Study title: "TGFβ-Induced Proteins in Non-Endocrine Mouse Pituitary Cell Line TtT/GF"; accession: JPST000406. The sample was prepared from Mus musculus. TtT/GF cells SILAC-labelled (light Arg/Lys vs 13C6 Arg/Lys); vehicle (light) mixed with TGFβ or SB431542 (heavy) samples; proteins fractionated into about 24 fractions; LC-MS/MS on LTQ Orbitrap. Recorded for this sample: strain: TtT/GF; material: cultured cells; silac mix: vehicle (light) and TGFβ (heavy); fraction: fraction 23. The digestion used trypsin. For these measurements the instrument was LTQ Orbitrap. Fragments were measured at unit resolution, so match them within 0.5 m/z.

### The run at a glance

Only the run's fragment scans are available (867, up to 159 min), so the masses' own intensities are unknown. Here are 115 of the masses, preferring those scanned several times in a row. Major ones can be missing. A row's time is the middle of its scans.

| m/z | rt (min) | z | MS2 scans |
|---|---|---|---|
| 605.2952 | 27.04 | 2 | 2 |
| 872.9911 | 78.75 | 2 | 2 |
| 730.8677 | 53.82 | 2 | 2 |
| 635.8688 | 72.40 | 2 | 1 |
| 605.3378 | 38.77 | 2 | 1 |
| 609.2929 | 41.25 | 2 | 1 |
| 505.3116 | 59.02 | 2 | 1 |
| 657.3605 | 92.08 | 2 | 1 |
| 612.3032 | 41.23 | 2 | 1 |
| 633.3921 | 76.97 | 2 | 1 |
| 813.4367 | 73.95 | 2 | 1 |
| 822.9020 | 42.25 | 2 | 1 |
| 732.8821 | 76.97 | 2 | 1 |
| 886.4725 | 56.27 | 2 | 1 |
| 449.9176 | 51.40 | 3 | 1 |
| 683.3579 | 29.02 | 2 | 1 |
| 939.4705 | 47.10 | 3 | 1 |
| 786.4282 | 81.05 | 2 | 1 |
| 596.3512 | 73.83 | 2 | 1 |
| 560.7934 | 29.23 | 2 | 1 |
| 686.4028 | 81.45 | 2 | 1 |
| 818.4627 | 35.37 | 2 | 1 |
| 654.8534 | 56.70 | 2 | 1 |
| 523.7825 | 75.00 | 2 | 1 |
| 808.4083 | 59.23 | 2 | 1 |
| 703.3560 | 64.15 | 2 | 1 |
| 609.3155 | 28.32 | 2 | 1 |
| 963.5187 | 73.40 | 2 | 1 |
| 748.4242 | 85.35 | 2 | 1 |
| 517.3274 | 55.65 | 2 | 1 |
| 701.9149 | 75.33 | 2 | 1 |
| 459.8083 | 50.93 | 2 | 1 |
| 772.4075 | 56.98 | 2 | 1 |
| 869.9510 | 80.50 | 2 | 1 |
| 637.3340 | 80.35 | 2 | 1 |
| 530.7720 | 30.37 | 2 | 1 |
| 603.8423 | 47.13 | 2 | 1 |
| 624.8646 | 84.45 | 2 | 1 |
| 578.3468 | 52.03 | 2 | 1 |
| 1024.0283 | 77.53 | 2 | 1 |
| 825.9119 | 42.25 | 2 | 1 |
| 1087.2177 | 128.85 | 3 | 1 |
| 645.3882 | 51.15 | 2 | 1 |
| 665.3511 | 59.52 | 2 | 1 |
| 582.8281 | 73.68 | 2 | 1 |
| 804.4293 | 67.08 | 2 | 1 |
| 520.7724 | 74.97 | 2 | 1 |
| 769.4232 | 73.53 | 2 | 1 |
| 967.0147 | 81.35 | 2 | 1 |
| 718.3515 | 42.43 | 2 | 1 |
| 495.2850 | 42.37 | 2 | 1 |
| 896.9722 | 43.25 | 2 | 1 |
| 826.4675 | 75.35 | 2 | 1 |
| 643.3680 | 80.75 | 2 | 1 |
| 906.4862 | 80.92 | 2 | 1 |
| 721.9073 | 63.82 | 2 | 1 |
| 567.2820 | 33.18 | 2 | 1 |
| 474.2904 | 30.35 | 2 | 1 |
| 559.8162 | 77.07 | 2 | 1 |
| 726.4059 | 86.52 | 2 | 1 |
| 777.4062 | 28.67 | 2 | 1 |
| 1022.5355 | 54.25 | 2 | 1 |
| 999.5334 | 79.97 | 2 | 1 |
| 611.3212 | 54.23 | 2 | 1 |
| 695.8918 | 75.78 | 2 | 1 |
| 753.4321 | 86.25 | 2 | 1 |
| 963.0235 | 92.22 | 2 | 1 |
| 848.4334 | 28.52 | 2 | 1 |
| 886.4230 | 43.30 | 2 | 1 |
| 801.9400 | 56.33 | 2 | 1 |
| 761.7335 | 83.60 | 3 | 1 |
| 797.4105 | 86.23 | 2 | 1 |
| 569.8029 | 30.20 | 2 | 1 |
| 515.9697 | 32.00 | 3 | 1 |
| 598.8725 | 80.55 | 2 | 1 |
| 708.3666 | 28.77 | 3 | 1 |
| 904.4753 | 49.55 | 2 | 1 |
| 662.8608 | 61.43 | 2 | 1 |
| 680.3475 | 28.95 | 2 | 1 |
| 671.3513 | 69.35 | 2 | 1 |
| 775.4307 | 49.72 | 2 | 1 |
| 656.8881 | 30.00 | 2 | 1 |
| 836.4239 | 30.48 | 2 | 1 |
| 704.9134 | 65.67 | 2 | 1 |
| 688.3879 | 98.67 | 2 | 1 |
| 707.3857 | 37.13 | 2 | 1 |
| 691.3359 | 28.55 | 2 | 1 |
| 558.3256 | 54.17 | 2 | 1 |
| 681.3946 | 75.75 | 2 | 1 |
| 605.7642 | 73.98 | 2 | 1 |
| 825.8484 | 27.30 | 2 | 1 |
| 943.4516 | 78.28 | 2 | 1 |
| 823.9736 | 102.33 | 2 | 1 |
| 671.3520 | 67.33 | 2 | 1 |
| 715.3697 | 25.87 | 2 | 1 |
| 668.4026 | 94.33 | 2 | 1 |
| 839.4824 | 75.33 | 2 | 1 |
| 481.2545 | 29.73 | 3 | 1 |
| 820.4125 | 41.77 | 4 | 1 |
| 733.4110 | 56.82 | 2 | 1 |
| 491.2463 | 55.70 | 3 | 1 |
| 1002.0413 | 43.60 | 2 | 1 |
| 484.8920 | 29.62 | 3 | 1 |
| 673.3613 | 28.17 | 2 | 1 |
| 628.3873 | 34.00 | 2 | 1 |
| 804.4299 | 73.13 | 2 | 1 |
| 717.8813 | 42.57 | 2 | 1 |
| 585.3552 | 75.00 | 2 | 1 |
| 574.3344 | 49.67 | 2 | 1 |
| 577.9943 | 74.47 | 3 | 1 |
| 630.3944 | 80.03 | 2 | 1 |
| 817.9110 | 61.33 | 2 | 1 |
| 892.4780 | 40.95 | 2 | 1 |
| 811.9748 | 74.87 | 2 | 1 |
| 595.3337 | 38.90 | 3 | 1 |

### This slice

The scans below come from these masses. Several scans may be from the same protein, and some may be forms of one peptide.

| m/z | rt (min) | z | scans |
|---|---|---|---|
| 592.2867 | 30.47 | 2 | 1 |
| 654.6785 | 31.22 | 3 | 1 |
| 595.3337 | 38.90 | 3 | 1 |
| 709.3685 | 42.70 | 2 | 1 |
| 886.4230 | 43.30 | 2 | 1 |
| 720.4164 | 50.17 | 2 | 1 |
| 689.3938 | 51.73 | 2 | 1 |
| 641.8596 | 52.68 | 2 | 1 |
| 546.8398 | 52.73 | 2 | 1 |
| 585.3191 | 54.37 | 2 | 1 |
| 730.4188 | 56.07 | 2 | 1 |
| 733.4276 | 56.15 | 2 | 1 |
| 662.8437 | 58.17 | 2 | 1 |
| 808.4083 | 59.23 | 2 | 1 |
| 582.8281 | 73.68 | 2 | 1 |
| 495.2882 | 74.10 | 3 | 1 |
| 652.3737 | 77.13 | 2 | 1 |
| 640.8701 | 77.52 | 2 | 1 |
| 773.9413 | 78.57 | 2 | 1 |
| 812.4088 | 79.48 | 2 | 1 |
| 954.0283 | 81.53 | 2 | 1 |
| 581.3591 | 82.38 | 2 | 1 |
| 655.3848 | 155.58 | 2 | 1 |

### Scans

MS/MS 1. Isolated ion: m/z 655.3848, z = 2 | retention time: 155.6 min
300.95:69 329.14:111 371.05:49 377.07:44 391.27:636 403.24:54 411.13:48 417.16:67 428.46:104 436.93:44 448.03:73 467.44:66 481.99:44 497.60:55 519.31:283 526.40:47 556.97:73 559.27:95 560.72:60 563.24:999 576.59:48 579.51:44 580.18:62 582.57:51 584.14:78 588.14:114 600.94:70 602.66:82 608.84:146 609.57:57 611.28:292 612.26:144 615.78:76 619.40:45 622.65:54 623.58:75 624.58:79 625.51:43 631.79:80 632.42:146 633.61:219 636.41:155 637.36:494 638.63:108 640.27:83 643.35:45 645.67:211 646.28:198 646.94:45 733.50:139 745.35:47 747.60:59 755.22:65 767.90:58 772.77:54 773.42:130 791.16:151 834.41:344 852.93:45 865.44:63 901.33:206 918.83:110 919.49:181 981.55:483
Fragment ions: 329.14 b4, 391.27 y3, 519.31 y4, 559.27 b6-H2O, 632.42 y5, 646.28 parent-H2O++, 733.50 y6, 773.42 b8-H2O, 834.41 y7, 919.49 b9, 981.55 y8
Peptide call: ATGVFTTLQPLR[Label:13C(6)], probability 99%

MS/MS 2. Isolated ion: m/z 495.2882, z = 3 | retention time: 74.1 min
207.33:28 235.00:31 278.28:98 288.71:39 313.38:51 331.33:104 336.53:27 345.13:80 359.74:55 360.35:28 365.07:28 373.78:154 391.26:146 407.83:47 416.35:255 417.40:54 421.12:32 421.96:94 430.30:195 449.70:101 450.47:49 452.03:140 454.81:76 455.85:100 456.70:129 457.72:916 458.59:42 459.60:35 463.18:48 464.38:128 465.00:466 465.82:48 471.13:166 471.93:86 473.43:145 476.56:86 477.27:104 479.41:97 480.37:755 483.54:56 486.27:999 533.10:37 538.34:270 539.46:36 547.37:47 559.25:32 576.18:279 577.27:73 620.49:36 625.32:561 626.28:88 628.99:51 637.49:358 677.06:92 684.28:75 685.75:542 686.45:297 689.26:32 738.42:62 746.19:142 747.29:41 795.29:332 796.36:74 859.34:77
Fragment ions: 278.28 y2, 345.13 b6++, 373.78 b7++, 391.26 y3, 430.30 b8++, 454.81 y8++, 457.72 y12+++, 538.34 y4, 539.46 y4 isotope, 547.37 b10++, 559.25 b5-NH3, 576.18 b5, 577.27 b5 isotope, 625.32 y5, 626.28 y5 isotope, 637.49 y11++, 685.75 y12++, 689.26 b6, 738.42 y6, 746.19 b7, 747.29 b7 isotope, 795.29 y7, 796.36 y7 isotope, 859.34 b8
Peptide call: LPNNHIGISFIPR[Label:13C(6)], probability 99%

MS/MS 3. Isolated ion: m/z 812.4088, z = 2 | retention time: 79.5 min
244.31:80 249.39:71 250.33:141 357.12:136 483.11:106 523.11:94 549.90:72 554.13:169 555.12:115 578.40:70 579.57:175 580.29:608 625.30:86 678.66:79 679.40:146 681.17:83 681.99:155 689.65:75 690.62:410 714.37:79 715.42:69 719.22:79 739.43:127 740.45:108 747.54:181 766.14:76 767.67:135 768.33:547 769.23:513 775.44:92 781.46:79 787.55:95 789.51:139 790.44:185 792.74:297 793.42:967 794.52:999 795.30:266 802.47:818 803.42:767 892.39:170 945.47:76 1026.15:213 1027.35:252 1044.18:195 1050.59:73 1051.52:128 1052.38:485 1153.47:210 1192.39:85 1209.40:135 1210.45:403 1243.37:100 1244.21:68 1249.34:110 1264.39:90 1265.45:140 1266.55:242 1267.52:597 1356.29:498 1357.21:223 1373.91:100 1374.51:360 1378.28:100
Fragment ions: 357.12 b3, 523.11 y4, 554.13 b6-H2O, 580.29 y5, 679.40 y6, 690.62 y13++, 714.37 b7-H2O, 719.22 y14++, 793.42 y7, 892.39 y8, 945.47 b9, 1027.35 b10-NH3, 1052.38 y9, 1153.47 y10, 1210.45 y11, 1243.37 b12-H2O, 1244.21 b12-H2O isotope, 1267.52 y12, 1374.51 b13
Peptide call: WGLGGTC[Carbamidomethyl]VNVGC[Carbamidomethyl]IPK[Label:13C(6)], probability 99%

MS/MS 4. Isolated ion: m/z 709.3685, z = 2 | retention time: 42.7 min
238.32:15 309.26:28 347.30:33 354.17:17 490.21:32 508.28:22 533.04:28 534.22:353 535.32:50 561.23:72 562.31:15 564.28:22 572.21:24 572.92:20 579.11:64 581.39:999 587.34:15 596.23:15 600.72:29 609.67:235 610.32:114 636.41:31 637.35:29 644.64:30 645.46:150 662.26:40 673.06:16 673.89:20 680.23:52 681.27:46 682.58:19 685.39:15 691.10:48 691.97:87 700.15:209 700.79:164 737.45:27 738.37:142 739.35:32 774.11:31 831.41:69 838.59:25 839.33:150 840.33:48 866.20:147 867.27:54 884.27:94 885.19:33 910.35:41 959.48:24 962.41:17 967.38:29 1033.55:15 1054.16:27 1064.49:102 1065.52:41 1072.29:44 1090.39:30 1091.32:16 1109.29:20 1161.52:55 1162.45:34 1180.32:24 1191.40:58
Fragment ions: 561.23 b6-H2O, 562.31 b6-H2O isotope, 564.28 y4-H2O, 579.11 b6, 662.26 b7-H2O, 680.23 b7, 700.15 parent-H2O++, 737.45 b8, 738.37 y6, 739.35 y6 isotope, 839.33 y7, 840.33 y7 isotope, 967.38 b10
Peptide call: GHITGLTGVMEFR, probability 90%

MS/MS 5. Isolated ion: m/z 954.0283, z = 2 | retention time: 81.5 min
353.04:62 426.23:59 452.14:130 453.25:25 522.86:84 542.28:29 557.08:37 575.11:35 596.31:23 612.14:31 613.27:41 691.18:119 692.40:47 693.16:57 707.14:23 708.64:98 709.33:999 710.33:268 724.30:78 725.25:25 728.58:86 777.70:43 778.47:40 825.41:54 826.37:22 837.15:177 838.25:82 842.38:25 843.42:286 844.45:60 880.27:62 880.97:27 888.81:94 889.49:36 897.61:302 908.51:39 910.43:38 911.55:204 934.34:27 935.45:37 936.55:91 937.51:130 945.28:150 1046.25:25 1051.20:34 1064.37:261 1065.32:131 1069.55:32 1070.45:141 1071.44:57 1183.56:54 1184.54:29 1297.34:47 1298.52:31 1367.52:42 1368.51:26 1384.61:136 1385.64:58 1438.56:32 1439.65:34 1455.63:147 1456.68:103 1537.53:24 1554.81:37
Fragment ions: none made
Peptide call: no peptide assigned

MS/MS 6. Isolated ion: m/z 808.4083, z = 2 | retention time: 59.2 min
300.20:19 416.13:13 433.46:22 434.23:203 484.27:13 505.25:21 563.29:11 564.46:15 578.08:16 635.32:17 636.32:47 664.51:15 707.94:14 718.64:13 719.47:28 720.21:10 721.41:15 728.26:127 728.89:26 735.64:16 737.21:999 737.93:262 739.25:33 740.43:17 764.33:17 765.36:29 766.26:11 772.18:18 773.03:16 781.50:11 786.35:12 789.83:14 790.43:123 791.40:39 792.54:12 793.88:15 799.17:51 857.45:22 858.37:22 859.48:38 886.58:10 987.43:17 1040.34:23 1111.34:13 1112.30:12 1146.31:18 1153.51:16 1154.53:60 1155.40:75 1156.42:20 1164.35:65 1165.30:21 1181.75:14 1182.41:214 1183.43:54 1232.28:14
Fragment ions: 434.23 y4, 505.25 y5, 728.26 y15-H2O++, 737.21 y15++, 739.25 y7, 740.43 y7 isotope, 859.48 b10-H2O, 1154.53 a13, 1164.35 b13-H2O, 1165.30 b13-H2O isotope, 1182.41 b13, 1183.43 b13 isotope
Peptide call: AAPGSGTSTFSFAPPSK[Label:13C(6)], probability 99%

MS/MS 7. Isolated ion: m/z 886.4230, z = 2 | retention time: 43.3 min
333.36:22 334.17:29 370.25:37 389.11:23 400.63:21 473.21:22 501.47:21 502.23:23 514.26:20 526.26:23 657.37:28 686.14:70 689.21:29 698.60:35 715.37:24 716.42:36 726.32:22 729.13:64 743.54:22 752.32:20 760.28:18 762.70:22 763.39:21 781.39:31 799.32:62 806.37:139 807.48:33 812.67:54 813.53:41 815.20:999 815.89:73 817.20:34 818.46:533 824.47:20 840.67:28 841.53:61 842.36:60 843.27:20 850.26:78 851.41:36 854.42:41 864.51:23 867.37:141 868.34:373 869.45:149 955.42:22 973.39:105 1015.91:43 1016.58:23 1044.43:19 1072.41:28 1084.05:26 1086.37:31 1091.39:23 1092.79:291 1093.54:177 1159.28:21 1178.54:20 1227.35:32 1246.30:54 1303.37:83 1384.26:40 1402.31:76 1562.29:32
Fragment ions: 686.14 y6, 806.37 y17-H2O++, 815.20 y17++, 868.34 b11-H2O or y8-H2O, 973.39 y9 or b12, 1072.41 y10, 1086.37 b13, 1159.28 y11, 1303.37 y13 or b15, 1402.31 b16
Peptide call: AAPGTAGSSVSSIC[Carbamidomethyl]GVC[Carbamidomethyl]GK[Label:13C(6)], probability 99%

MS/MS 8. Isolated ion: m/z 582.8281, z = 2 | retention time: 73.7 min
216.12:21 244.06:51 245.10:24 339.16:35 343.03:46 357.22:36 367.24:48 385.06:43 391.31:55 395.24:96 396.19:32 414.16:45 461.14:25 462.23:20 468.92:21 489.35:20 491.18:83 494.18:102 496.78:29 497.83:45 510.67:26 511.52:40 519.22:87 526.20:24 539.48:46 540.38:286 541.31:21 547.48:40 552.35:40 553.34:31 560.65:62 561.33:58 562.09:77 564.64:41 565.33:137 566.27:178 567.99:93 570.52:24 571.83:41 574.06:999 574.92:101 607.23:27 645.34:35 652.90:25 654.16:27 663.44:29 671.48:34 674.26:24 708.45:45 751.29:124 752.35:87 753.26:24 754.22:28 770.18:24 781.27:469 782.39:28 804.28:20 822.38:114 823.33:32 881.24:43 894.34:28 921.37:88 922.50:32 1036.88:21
Fragment ions: 244.06 b2, 343.03 b3, 395.24 y4, 396.19 y4 isotope, 461.14 y9++, 494.18 y5, 574.06 parent-H2O++, 607.23 y6, 654.16 b6-NH3, 804.28 y8-H2O, 822.38 y8, 823.33 y8 isotope, 921.37 y9, 922.50 y9 isotope
Peptide call: GWVNTLVGGQK[Label:13C(6)], probability 99%

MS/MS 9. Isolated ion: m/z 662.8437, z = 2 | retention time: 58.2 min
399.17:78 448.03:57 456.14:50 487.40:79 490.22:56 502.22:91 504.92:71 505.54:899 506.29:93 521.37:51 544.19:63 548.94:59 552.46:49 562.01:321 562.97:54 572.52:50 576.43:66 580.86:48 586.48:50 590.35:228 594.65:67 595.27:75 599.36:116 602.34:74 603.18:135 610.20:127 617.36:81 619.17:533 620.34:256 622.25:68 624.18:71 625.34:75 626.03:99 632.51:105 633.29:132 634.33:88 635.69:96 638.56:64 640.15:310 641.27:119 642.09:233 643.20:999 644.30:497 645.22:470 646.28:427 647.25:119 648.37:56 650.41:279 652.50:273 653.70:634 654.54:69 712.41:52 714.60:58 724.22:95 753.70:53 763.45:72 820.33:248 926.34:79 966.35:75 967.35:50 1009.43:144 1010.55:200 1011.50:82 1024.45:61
Fragment ions: 399.17 y3, 544.19 b7-H2O, 562.01 b7, 562.97 b7 isotope, 633.29 a8, 643.20 b8-H2O, 644.30 b8-H2O isotope, 653.70 parent-H2O++, 763.45 y7, 820.33 y8, 926.34 b11, 1024.45 y10
Peptide call: GGVSGFGVPPASMR[Label:13C(6)], probability 55% / something unlisted, probability 45%

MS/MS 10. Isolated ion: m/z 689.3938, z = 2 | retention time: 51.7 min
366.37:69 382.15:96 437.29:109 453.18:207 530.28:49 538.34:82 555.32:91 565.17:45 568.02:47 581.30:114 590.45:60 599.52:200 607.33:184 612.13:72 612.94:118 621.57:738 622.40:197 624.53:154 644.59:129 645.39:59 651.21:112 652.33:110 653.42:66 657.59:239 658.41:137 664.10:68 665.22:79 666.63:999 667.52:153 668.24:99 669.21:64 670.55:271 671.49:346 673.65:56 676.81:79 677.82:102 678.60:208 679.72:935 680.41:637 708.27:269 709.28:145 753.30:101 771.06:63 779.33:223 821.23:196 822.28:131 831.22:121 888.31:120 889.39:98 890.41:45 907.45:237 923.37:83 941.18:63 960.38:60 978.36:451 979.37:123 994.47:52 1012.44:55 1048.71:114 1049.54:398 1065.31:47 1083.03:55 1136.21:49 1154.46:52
Fragment ions: 366.37 y4, 382.15 b5-H2O, 437.29 y5, 453.18 b6-H2O, 581.30 b7-H2O, 607.33 y7, 678.60 y8, 680.41 parent-H2O++, 753.30 b9-H2O, 779.33 y9, 907.45 y10, 923.37 b11-H2O, 960.38 y11-H2O, 978.36 y11, 979.37 y11 isotope, 994.47 b12-H2O, 1012.44 b12, 1049.54 y12, 1154.46 b14
Peptide call: GTGIAAQTAGIAAAAK[Label:13C(6)], probability 99%

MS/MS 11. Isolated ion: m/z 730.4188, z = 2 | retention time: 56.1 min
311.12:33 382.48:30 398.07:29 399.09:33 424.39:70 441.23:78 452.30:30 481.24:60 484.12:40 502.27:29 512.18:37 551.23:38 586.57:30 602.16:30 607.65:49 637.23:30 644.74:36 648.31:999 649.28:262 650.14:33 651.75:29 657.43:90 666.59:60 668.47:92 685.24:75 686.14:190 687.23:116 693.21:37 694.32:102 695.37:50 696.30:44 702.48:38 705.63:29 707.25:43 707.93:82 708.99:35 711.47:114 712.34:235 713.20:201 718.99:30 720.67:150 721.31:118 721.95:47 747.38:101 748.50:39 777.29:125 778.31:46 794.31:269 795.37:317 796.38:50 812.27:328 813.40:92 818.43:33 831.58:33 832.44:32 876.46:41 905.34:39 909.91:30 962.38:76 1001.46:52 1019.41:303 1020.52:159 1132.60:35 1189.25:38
Fragment ions: 311.12 b4-NH3, 441.23 b5, 481.24 b6-NH3, 551.23 y5, 644.74 y14++, 648.31 y6, 649.28 y6 isotope, 685.24 a9, 721.31 parent-H2O++, 747.38 y7, 748.50 y7 isotope, 794.31 b10-H2O, 812.27 b10, 813.40 b10 isotope, 818.43 y8, 905.34 y9, 962.38 y10, 1001.46 y11-H2O, 1019.41 y11, 1020.52 y11 isotope, 1132.60 y12
Peptide call: GNVGIGGSAVPPPPIK, probability 99%

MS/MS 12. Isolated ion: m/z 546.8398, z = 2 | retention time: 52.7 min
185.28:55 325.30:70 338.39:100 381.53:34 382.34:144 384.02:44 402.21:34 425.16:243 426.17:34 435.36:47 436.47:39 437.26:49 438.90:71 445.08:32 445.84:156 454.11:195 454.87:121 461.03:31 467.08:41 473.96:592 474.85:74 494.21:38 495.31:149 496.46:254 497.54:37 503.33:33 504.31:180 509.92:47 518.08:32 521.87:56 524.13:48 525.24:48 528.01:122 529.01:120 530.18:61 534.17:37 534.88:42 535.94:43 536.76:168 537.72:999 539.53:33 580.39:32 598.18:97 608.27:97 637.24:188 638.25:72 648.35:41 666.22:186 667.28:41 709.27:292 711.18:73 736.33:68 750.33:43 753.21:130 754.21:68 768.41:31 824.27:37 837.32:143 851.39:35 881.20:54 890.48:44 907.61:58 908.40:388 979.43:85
Fragment ions: 384.02 b4, 445.84 y9-H2O++, 467.08 b5-H2O, 495.31 y5, 537.72 parent-H2O++, 598.18 b6, 608.27 y6, 709.27 y7, 750.33 b8-H2O, 768.41 b8, 837.32 y8, 851.39 b9-H2O, 890.48 y9-H2O, 908.40 y9, 979.43 y10
Peptide call: IAAQTLLGTAK[Label:13C(6)], probability 99%

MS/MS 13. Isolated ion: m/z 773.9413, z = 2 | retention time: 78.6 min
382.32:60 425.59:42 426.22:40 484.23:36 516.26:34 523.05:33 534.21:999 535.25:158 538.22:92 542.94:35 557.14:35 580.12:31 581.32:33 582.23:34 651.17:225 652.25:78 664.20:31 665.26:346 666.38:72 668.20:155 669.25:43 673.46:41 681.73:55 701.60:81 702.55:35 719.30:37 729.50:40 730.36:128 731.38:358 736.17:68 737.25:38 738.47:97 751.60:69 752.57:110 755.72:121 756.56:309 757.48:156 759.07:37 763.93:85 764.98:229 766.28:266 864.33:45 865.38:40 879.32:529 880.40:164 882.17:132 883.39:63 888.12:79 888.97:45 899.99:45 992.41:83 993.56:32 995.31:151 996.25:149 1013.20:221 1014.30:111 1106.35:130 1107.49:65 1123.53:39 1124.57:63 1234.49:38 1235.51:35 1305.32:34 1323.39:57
Fragment ions: 516.26 y6-H2O, 534.21 y6, 535.25 y6 isotope, 538.22 b6-NH3, 651.17 b7-NH3, 652.25 b7-NH3 isotope, 665.26 y7, 666.38 y7 isotope, 668.20 b7, 669.25 b7 isotope, 681.73 y14++, 738.47 y15++, 764.98 parent-H2O++, 766.28 y8, 864.33 b9-H2O, 879.32 y9, 880.40 y9 isotope, 992.41 y10, 993.56 y10 isotope, 995.31 b10-H2O, 1106.35 y11, 1107.49 y11 isotope, 1234.49 y12, 1235.51 y12 isotope
Peptide call: AIGAQNLLTMPGGVAK[Label:13C(6)], probability 99%

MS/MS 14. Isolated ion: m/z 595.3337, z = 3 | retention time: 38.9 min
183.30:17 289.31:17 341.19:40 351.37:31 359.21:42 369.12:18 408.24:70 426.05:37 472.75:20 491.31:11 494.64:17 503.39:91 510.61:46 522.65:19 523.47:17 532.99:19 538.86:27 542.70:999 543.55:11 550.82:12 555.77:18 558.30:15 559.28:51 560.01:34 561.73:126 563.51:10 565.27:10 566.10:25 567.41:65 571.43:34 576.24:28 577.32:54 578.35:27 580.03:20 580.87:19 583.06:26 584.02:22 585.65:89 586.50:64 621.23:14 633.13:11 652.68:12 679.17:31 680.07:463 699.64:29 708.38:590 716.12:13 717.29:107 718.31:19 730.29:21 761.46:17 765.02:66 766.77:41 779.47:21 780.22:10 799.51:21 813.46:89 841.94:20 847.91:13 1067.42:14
Fragment ions: 341.19 a4, 359.21 y7++, 408.24 b5-H2O, 426.05 b5, 503.39 y10++, 538.86 y11++, 542.70 y17+++, 561.73 y18+++, 567.41 y12++, 583.06 b13++, 680.07 y14++, 708.38 b8 or y15++, 717.29 y7 or b16++, 765.02 y16++, 779.47 b9, 813.46 y17++, 841.94 y18++
Peptide call: TGPIGPQGAPGK[Label:13C(6)]PGPDGLR[Label:13C(6)], probability 99%

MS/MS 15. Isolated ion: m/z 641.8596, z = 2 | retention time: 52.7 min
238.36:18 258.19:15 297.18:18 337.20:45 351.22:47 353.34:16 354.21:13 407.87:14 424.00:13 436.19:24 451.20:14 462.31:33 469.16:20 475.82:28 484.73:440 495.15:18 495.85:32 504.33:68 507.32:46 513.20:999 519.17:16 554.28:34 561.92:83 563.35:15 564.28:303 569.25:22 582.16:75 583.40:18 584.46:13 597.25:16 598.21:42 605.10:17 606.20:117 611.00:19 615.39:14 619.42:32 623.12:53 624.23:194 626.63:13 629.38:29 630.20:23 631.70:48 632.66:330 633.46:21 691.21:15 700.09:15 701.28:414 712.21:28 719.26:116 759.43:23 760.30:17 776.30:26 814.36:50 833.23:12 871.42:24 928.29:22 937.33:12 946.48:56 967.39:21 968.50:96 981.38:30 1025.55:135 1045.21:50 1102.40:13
Fragment ions: 337.20 y3, 436.19 y9++, 469.16 b5, 484.73 y10++, 507.32 y5, 513.20 y11++, 554.28 a6, 564.28 y6, 582.16 b6, 606.20 y12++, 632.66 parent-H2O++, 701.28 y7, 719.26 b7, 776.30 b8, 814.36 y8, 871.42 y9, 928.29 b10-H2O, 946.48 b10, 968.50 y10, 1025.55 y11
Peptide call: AWGPGLHGGIVGR[Label:13C(6)], probability 99%

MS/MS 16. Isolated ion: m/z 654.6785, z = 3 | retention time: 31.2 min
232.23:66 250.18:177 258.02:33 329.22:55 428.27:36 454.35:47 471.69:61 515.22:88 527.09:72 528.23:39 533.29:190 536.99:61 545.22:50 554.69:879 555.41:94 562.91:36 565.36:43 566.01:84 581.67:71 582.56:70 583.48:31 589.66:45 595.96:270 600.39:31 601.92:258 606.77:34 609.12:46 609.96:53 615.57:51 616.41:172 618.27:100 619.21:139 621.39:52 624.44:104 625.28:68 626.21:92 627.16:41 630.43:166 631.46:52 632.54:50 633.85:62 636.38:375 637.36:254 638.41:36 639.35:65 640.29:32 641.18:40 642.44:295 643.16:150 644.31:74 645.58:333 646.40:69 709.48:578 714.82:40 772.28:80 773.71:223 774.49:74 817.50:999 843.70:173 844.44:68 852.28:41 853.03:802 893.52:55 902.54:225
Fragment ions: 258.02 b3, 329.22 b4, 515.22 y10++ or y5-H2O, 533.29 y5, 554.69 b12++, 566.01 y11++, 595.96 b13-H2O++, 616.41 y12++ or a7, 626.21 b7-H2O, 627.16 b7-H2O isotope, 709.48 y14++, 817.50 y16++, 853.03 y17++, 902.54 y18++
Peptide call: ASVASEVSTTSSTSK[Label:13C(6)]PPTGR[Label:13C(6)], probability 99%

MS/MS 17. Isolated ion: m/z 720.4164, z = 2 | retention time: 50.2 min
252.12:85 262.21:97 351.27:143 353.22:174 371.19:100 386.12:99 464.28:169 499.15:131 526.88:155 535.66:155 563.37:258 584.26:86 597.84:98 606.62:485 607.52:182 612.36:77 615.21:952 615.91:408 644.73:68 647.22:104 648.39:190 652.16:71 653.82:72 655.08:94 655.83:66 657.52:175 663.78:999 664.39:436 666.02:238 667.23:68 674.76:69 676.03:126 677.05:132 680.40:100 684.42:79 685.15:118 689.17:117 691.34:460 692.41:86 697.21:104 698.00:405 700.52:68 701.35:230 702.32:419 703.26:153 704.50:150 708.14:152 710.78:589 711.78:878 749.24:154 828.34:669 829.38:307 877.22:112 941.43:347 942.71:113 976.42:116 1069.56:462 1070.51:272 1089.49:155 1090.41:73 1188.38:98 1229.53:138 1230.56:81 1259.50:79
Fragment ions: 252.12 y2, 351.27 y3, 353.22 b3-H2O, 371.19 b3, 464.28 y4, 499.15 b4, 563.37 y5, 584.26 a5, 612.36 b5, 615.21 y10++, 663.78 y11++, 691.34 y6, 692.41 y6 isotope, 711.78 parent-H2O++, 749.24 b6, 828.34 y7, 829.38 y7 isotope, 877.22 b7, 941.43 y8, 976.42 b8, 1069.56 y9, 1070.51 y9 isotope, 1089.49 b9, 1090.41 b9 isotope, 1188.38 b10, 1229.53 y10, 1230.56 y10 isotope, 1259.50 b11
Peptide call: LPC[Carbamidomethyl]QLHQVIVAR[Label:13C(6)], probability 99%

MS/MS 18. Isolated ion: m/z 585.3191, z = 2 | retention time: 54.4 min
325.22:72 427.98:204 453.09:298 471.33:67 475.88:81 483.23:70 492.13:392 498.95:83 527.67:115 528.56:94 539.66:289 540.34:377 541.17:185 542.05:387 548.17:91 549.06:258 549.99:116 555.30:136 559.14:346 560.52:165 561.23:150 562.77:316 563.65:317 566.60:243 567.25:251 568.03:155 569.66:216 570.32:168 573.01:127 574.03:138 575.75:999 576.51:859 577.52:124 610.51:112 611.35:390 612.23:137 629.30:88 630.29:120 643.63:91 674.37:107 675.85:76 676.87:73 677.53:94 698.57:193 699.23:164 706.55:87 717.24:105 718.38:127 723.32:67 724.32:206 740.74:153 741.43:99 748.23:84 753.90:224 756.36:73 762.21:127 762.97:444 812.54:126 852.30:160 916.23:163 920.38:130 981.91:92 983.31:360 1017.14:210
Fragment ions: 325.22 y3, 427.98 b5-H2O, 453.09 y4, 483.23 y10-H2O++, 492.13 y10++, 540.34 y5, 542.05 y11++, 559.14 b6, 611.35 y6, 630.29 b7, 699.23 b8-H2O, 717.24 b8, 724.32 y7, 852.30 y9, 916.23 b10, 983.31 y10
Peptide call: SVMGALASQATK[Label:13C(6)], probability 99%

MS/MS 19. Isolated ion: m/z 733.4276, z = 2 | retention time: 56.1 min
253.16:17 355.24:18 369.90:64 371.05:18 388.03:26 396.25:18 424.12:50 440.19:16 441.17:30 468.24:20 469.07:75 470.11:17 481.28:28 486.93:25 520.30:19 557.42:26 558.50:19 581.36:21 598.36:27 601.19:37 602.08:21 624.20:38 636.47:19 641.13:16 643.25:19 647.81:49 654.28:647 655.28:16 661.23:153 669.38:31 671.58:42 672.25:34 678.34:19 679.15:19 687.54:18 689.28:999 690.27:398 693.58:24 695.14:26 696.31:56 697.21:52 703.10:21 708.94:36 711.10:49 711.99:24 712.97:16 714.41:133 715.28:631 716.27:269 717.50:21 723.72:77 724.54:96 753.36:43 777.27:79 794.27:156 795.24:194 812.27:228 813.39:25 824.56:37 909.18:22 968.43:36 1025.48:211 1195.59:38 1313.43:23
Compared with scan 11, this peptide measures about 6.02 Da heavier. The peaks in common include scan 11's b5 and b10. Shifted by that mass: that scan's y6 to 654.28, y7 to 753.36, y8 to 824.56, y10 to 968.43, y11 to 1025.48.
Fragment ions: 424.12 b5-NH3, 441.17 b5, 598.36 y13++, 624.20 b8-H2O, 647.81 y14++, 654.28 y6, 655.28 y6 isotope, 695.14 b9-H2O, 724.54 parent-H2O++, 753.36 y7, 794.27 b10-H2O, 795.24 b10-NH3, 812.27 b10, 813.39 b10 isotope, 824.56 y8, 968.43 y10, 1025.48 y11, 1195.59 y13
Peptide call: GNVGIGGSAVPPPPIK[Label:13C(6)], probability 99%

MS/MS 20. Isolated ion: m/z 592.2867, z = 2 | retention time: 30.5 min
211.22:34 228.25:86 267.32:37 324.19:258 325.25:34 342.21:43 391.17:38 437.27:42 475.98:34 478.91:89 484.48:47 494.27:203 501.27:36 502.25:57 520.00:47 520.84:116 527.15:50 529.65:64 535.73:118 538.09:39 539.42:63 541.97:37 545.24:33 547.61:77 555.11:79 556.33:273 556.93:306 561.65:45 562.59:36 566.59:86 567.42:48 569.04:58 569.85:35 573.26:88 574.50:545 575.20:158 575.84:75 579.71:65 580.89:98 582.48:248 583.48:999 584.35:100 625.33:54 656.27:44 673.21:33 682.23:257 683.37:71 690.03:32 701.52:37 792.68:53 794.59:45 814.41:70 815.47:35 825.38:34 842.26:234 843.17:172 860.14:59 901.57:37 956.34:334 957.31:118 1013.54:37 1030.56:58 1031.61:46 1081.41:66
Fragment ions: 228.25 b2, 324.19 y4, 342.21 b3, 437.27 y5, 478.91 y10++, 494.27 y6, 502.25 b4, 535.73 y11++, 583.48 parent-H2O++, 625.33 y7, 673.21 b6-NH3, 682.23 y8, 683.37 y8 isotope, 825.38 y9-NH3, 842.26 y9, 956.34 y10
Peptide call: LNNC[Carbamidomethyl]GMGIGGGK[Label:13C(6)], probability 99%

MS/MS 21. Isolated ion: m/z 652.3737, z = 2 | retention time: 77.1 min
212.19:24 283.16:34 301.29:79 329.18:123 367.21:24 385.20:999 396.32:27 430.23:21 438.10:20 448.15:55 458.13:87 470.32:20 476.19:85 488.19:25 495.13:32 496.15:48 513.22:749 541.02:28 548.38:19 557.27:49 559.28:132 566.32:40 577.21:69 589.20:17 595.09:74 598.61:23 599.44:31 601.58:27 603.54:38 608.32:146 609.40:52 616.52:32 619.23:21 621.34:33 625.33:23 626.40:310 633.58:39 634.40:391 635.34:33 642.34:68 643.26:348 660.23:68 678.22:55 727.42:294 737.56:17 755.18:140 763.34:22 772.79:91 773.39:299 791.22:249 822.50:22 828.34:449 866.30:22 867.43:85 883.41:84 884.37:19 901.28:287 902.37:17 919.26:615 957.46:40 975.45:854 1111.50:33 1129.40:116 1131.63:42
Compared with scan 1, the neutral mass is about 6.02 Da lighter. Recurring here: that scan's b4 and b9. Shifted by that mass: that scan's y3 to 385.20, y4 to 513.22, y5 to 626.40, y6 to 727.42, y7 to 828.34.
Fragment ions: 212.19 b3-H2O, 329.18 b4, 367.21 y3-H2O, 385.20 y3, 448.15 a5, 458.13 b5-H2O, 476.19 b5, 488.19 y8++, 495.13 y4-H2O, 496.15 y4-NH3, 513.22 y4, 559.28 b6-H2O, 566.32 y10++, 577.21 b6, 608.32 y5-H2O, 626.40 y5, 643.26 parent-H2O++, 660.23 b7-H2O, 678.22 b7, 727.42 y6, 763.34 a8, 773.39 b8-H2O, 791.22 b8, 828.34 y7, 901.28 b9-H2O, 919.26 b9, 957.46 y8-H2O, 975.45 y8, 1111.50 b11-H2O, 1129.40 b11, 1131.63 y10
Peptide call: ATGVFTTLQPLR, probability 99%

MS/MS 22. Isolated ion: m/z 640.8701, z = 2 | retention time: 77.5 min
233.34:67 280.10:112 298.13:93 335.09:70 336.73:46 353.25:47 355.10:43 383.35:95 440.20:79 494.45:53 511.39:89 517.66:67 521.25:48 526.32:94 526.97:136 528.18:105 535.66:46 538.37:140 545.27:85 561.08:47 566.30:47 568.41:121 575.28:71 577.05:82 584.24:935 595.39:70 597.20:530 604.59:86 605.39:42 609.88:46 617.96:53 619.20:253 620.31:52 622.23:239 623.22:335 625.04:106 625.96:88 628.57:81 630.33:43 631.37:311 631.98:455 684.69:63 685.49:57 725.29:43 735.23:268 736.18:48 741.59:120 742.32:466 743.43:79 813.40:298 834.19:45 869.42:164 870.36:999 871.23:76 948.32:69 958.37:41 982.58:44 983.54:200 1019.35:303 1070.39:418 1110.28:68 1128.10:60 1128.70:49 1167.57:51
Fragment ions: 280.10 b3-H2O, 298.13 b3, 383.35 a4, 440.20 a5, 526.97 y11-H2O++, 538.37 y5, 584.24 y12++, 631.98 parent-H2O++, 742.32 y7, 813.40 y8, 870.36 y9, 871.23 y9 isotope, 958.37 b10, 983.54 y10, 1070.39 y11, 1128.70 b12, 1167.57 y12
Peptide call: LPSLGAGFSQGLK[Label:13C(6)], probability 99%

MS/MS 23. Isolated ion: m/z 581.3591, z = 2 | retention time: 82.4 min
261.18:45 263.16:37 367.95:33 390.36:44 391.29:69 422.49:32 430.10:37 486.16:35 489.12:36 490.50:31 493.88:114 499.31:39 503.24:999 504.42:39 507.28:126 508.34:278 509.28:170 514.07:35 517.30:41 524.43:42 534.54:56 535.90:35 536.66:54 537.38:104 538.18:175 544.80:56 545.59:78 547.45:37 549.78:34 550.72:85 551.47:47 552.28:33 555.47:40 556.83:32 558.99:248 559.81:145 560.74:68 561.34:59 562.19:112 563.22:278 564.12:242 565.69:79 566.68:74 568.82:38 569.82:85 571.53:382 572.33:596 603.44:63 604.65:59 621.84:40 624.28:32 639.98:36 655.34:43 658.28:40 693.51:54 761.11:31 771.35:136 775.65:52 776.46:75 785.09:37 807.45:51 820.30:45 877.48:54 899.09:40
Fragment ions: 391.29 y3, 503.24 y9++, 572.33 parent-H2O++, 603.44 y5, 658.28 b7, 771.35 b8, 807.45 y7
Peptide call: GVPTGFVLPIR[Label:13C(6)], probability 95%

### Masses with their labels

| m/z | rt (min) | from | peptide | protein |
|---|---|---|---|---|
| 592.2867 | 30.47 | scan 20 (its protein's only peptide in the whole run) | LNNC[Carbamidomethyl]GMGIGGGK[Label:13C(6)] | Rangap1 (rests on one peptide) |
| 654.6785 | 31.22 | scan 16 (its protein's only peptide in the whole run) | ASVASEVSTTSSTSK[Label:13C(6)]PPTGR[Label:13C(6)] | Cep170 (rests on one peptide) |
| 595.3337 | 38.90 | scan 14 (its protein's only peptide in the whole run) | TGPIGPQGAPGK[Label:13C(6)]PGPDGLR[Label:13C(6)] | Col5a1 (rests on one peptide) |
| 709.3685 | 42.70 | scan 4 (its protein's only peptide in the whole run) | GHITGLTGVMEFR | Grid1 (rests on one peptide) |
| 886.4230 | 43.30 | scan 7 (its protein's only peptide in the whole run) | AAPGTAGSSVSSIC[Carbamidomethyl]GVC[Carbamidomethyl]GK[Label:13C(6)] | Micall2 (rests on one peptide) |
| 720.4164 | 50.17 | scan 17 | LPC[Carbamidomethyl]QLHQVIVAR[Label:13C(6)] | Capn2 |
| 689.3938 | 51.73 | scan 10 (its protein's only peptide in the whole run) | GTGIAAQTAGIAAAAK[Label:13C(6)] | Mrps11 (rests on one peptide) |
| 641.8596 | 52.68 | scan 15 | AWGPGLHGGIVGR[Label:13C(6)] | Flnb |
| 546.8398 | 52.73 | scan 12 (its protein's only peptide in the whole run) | IAAQTLLGTAK[Label:13C(6)] | Pycr3 (rests on one peptide) |
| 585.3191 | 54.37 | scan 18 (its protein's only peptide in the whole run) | SVMGALASQATK[Label:13C(6)] | Psmd4 (rests on one peptide) |
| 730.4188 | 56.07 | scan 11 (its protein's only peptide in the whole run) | GNVGIGGSAVPPPPIK | Ythdf3 (rests on one peptide) |
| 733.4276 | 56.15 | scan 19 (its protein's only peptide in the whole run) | GNVGIGGSAVPPPPIK[Label:13C(6)] | Ythdf3 (rests on one peptide) |
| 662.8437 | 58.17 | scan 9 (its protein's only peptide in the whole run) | GGVSGFGVPPASMR[Label:13C(6)] (uncertain) | Derl1, if the peptide is right (rests on one peptide) |
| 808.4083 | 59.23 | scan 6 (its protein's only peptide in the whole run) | AAPGSGTSTFSFAPPSK[Label:13C(6)] | Nup214 (rests on one peptide) |
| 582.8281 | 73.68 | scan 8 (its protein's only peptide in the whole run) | GWVNTLVGGQK[Label:13C(6)] | Ide (rests on one peptide) |
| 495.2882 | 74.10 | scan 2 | LPNNHIGISFIPR[Label:13C(6)] | Flnb |
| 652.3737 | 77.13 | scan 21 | ATGVFTTLQPLR | Fn1 |
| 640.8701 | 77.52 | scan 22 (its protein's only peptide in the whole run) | LPSLGAGFSQGLK[Label:13C(6)] | Pelp1 (rests on one peptide) |
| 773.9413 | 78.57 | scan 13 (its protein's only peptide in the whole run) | AIGAQNLLTMPGGVAK[Label:13C(6)] | Sh3bp2 (rests on one peptide) |
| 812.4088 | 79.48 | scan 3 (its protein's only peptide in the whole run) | WGLGGTC[Carbamidomethyl]VNVGC[Carbamidomethyl]IPK[Label:13C(6)] | Txnrd1 (or a close relative) (rests on one peptide) |
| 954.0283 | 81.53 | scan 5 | unknown | - |
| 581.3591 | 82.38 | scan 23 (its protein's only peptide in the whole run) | GVPTGFVLPIR[Label:13C(6)] | Mthfd1 (rests on one peptide) |
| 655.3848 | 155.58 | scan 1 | ATGVFTTLQPLR[Label:13C(6)] | Fn1 |

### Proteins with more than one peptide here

- Scans 2 and 15: 2 peptides of Filamin-B (Flnb, Q80X90). These scans cover residues 554-566 and 1957-1969 of its 2602 residues.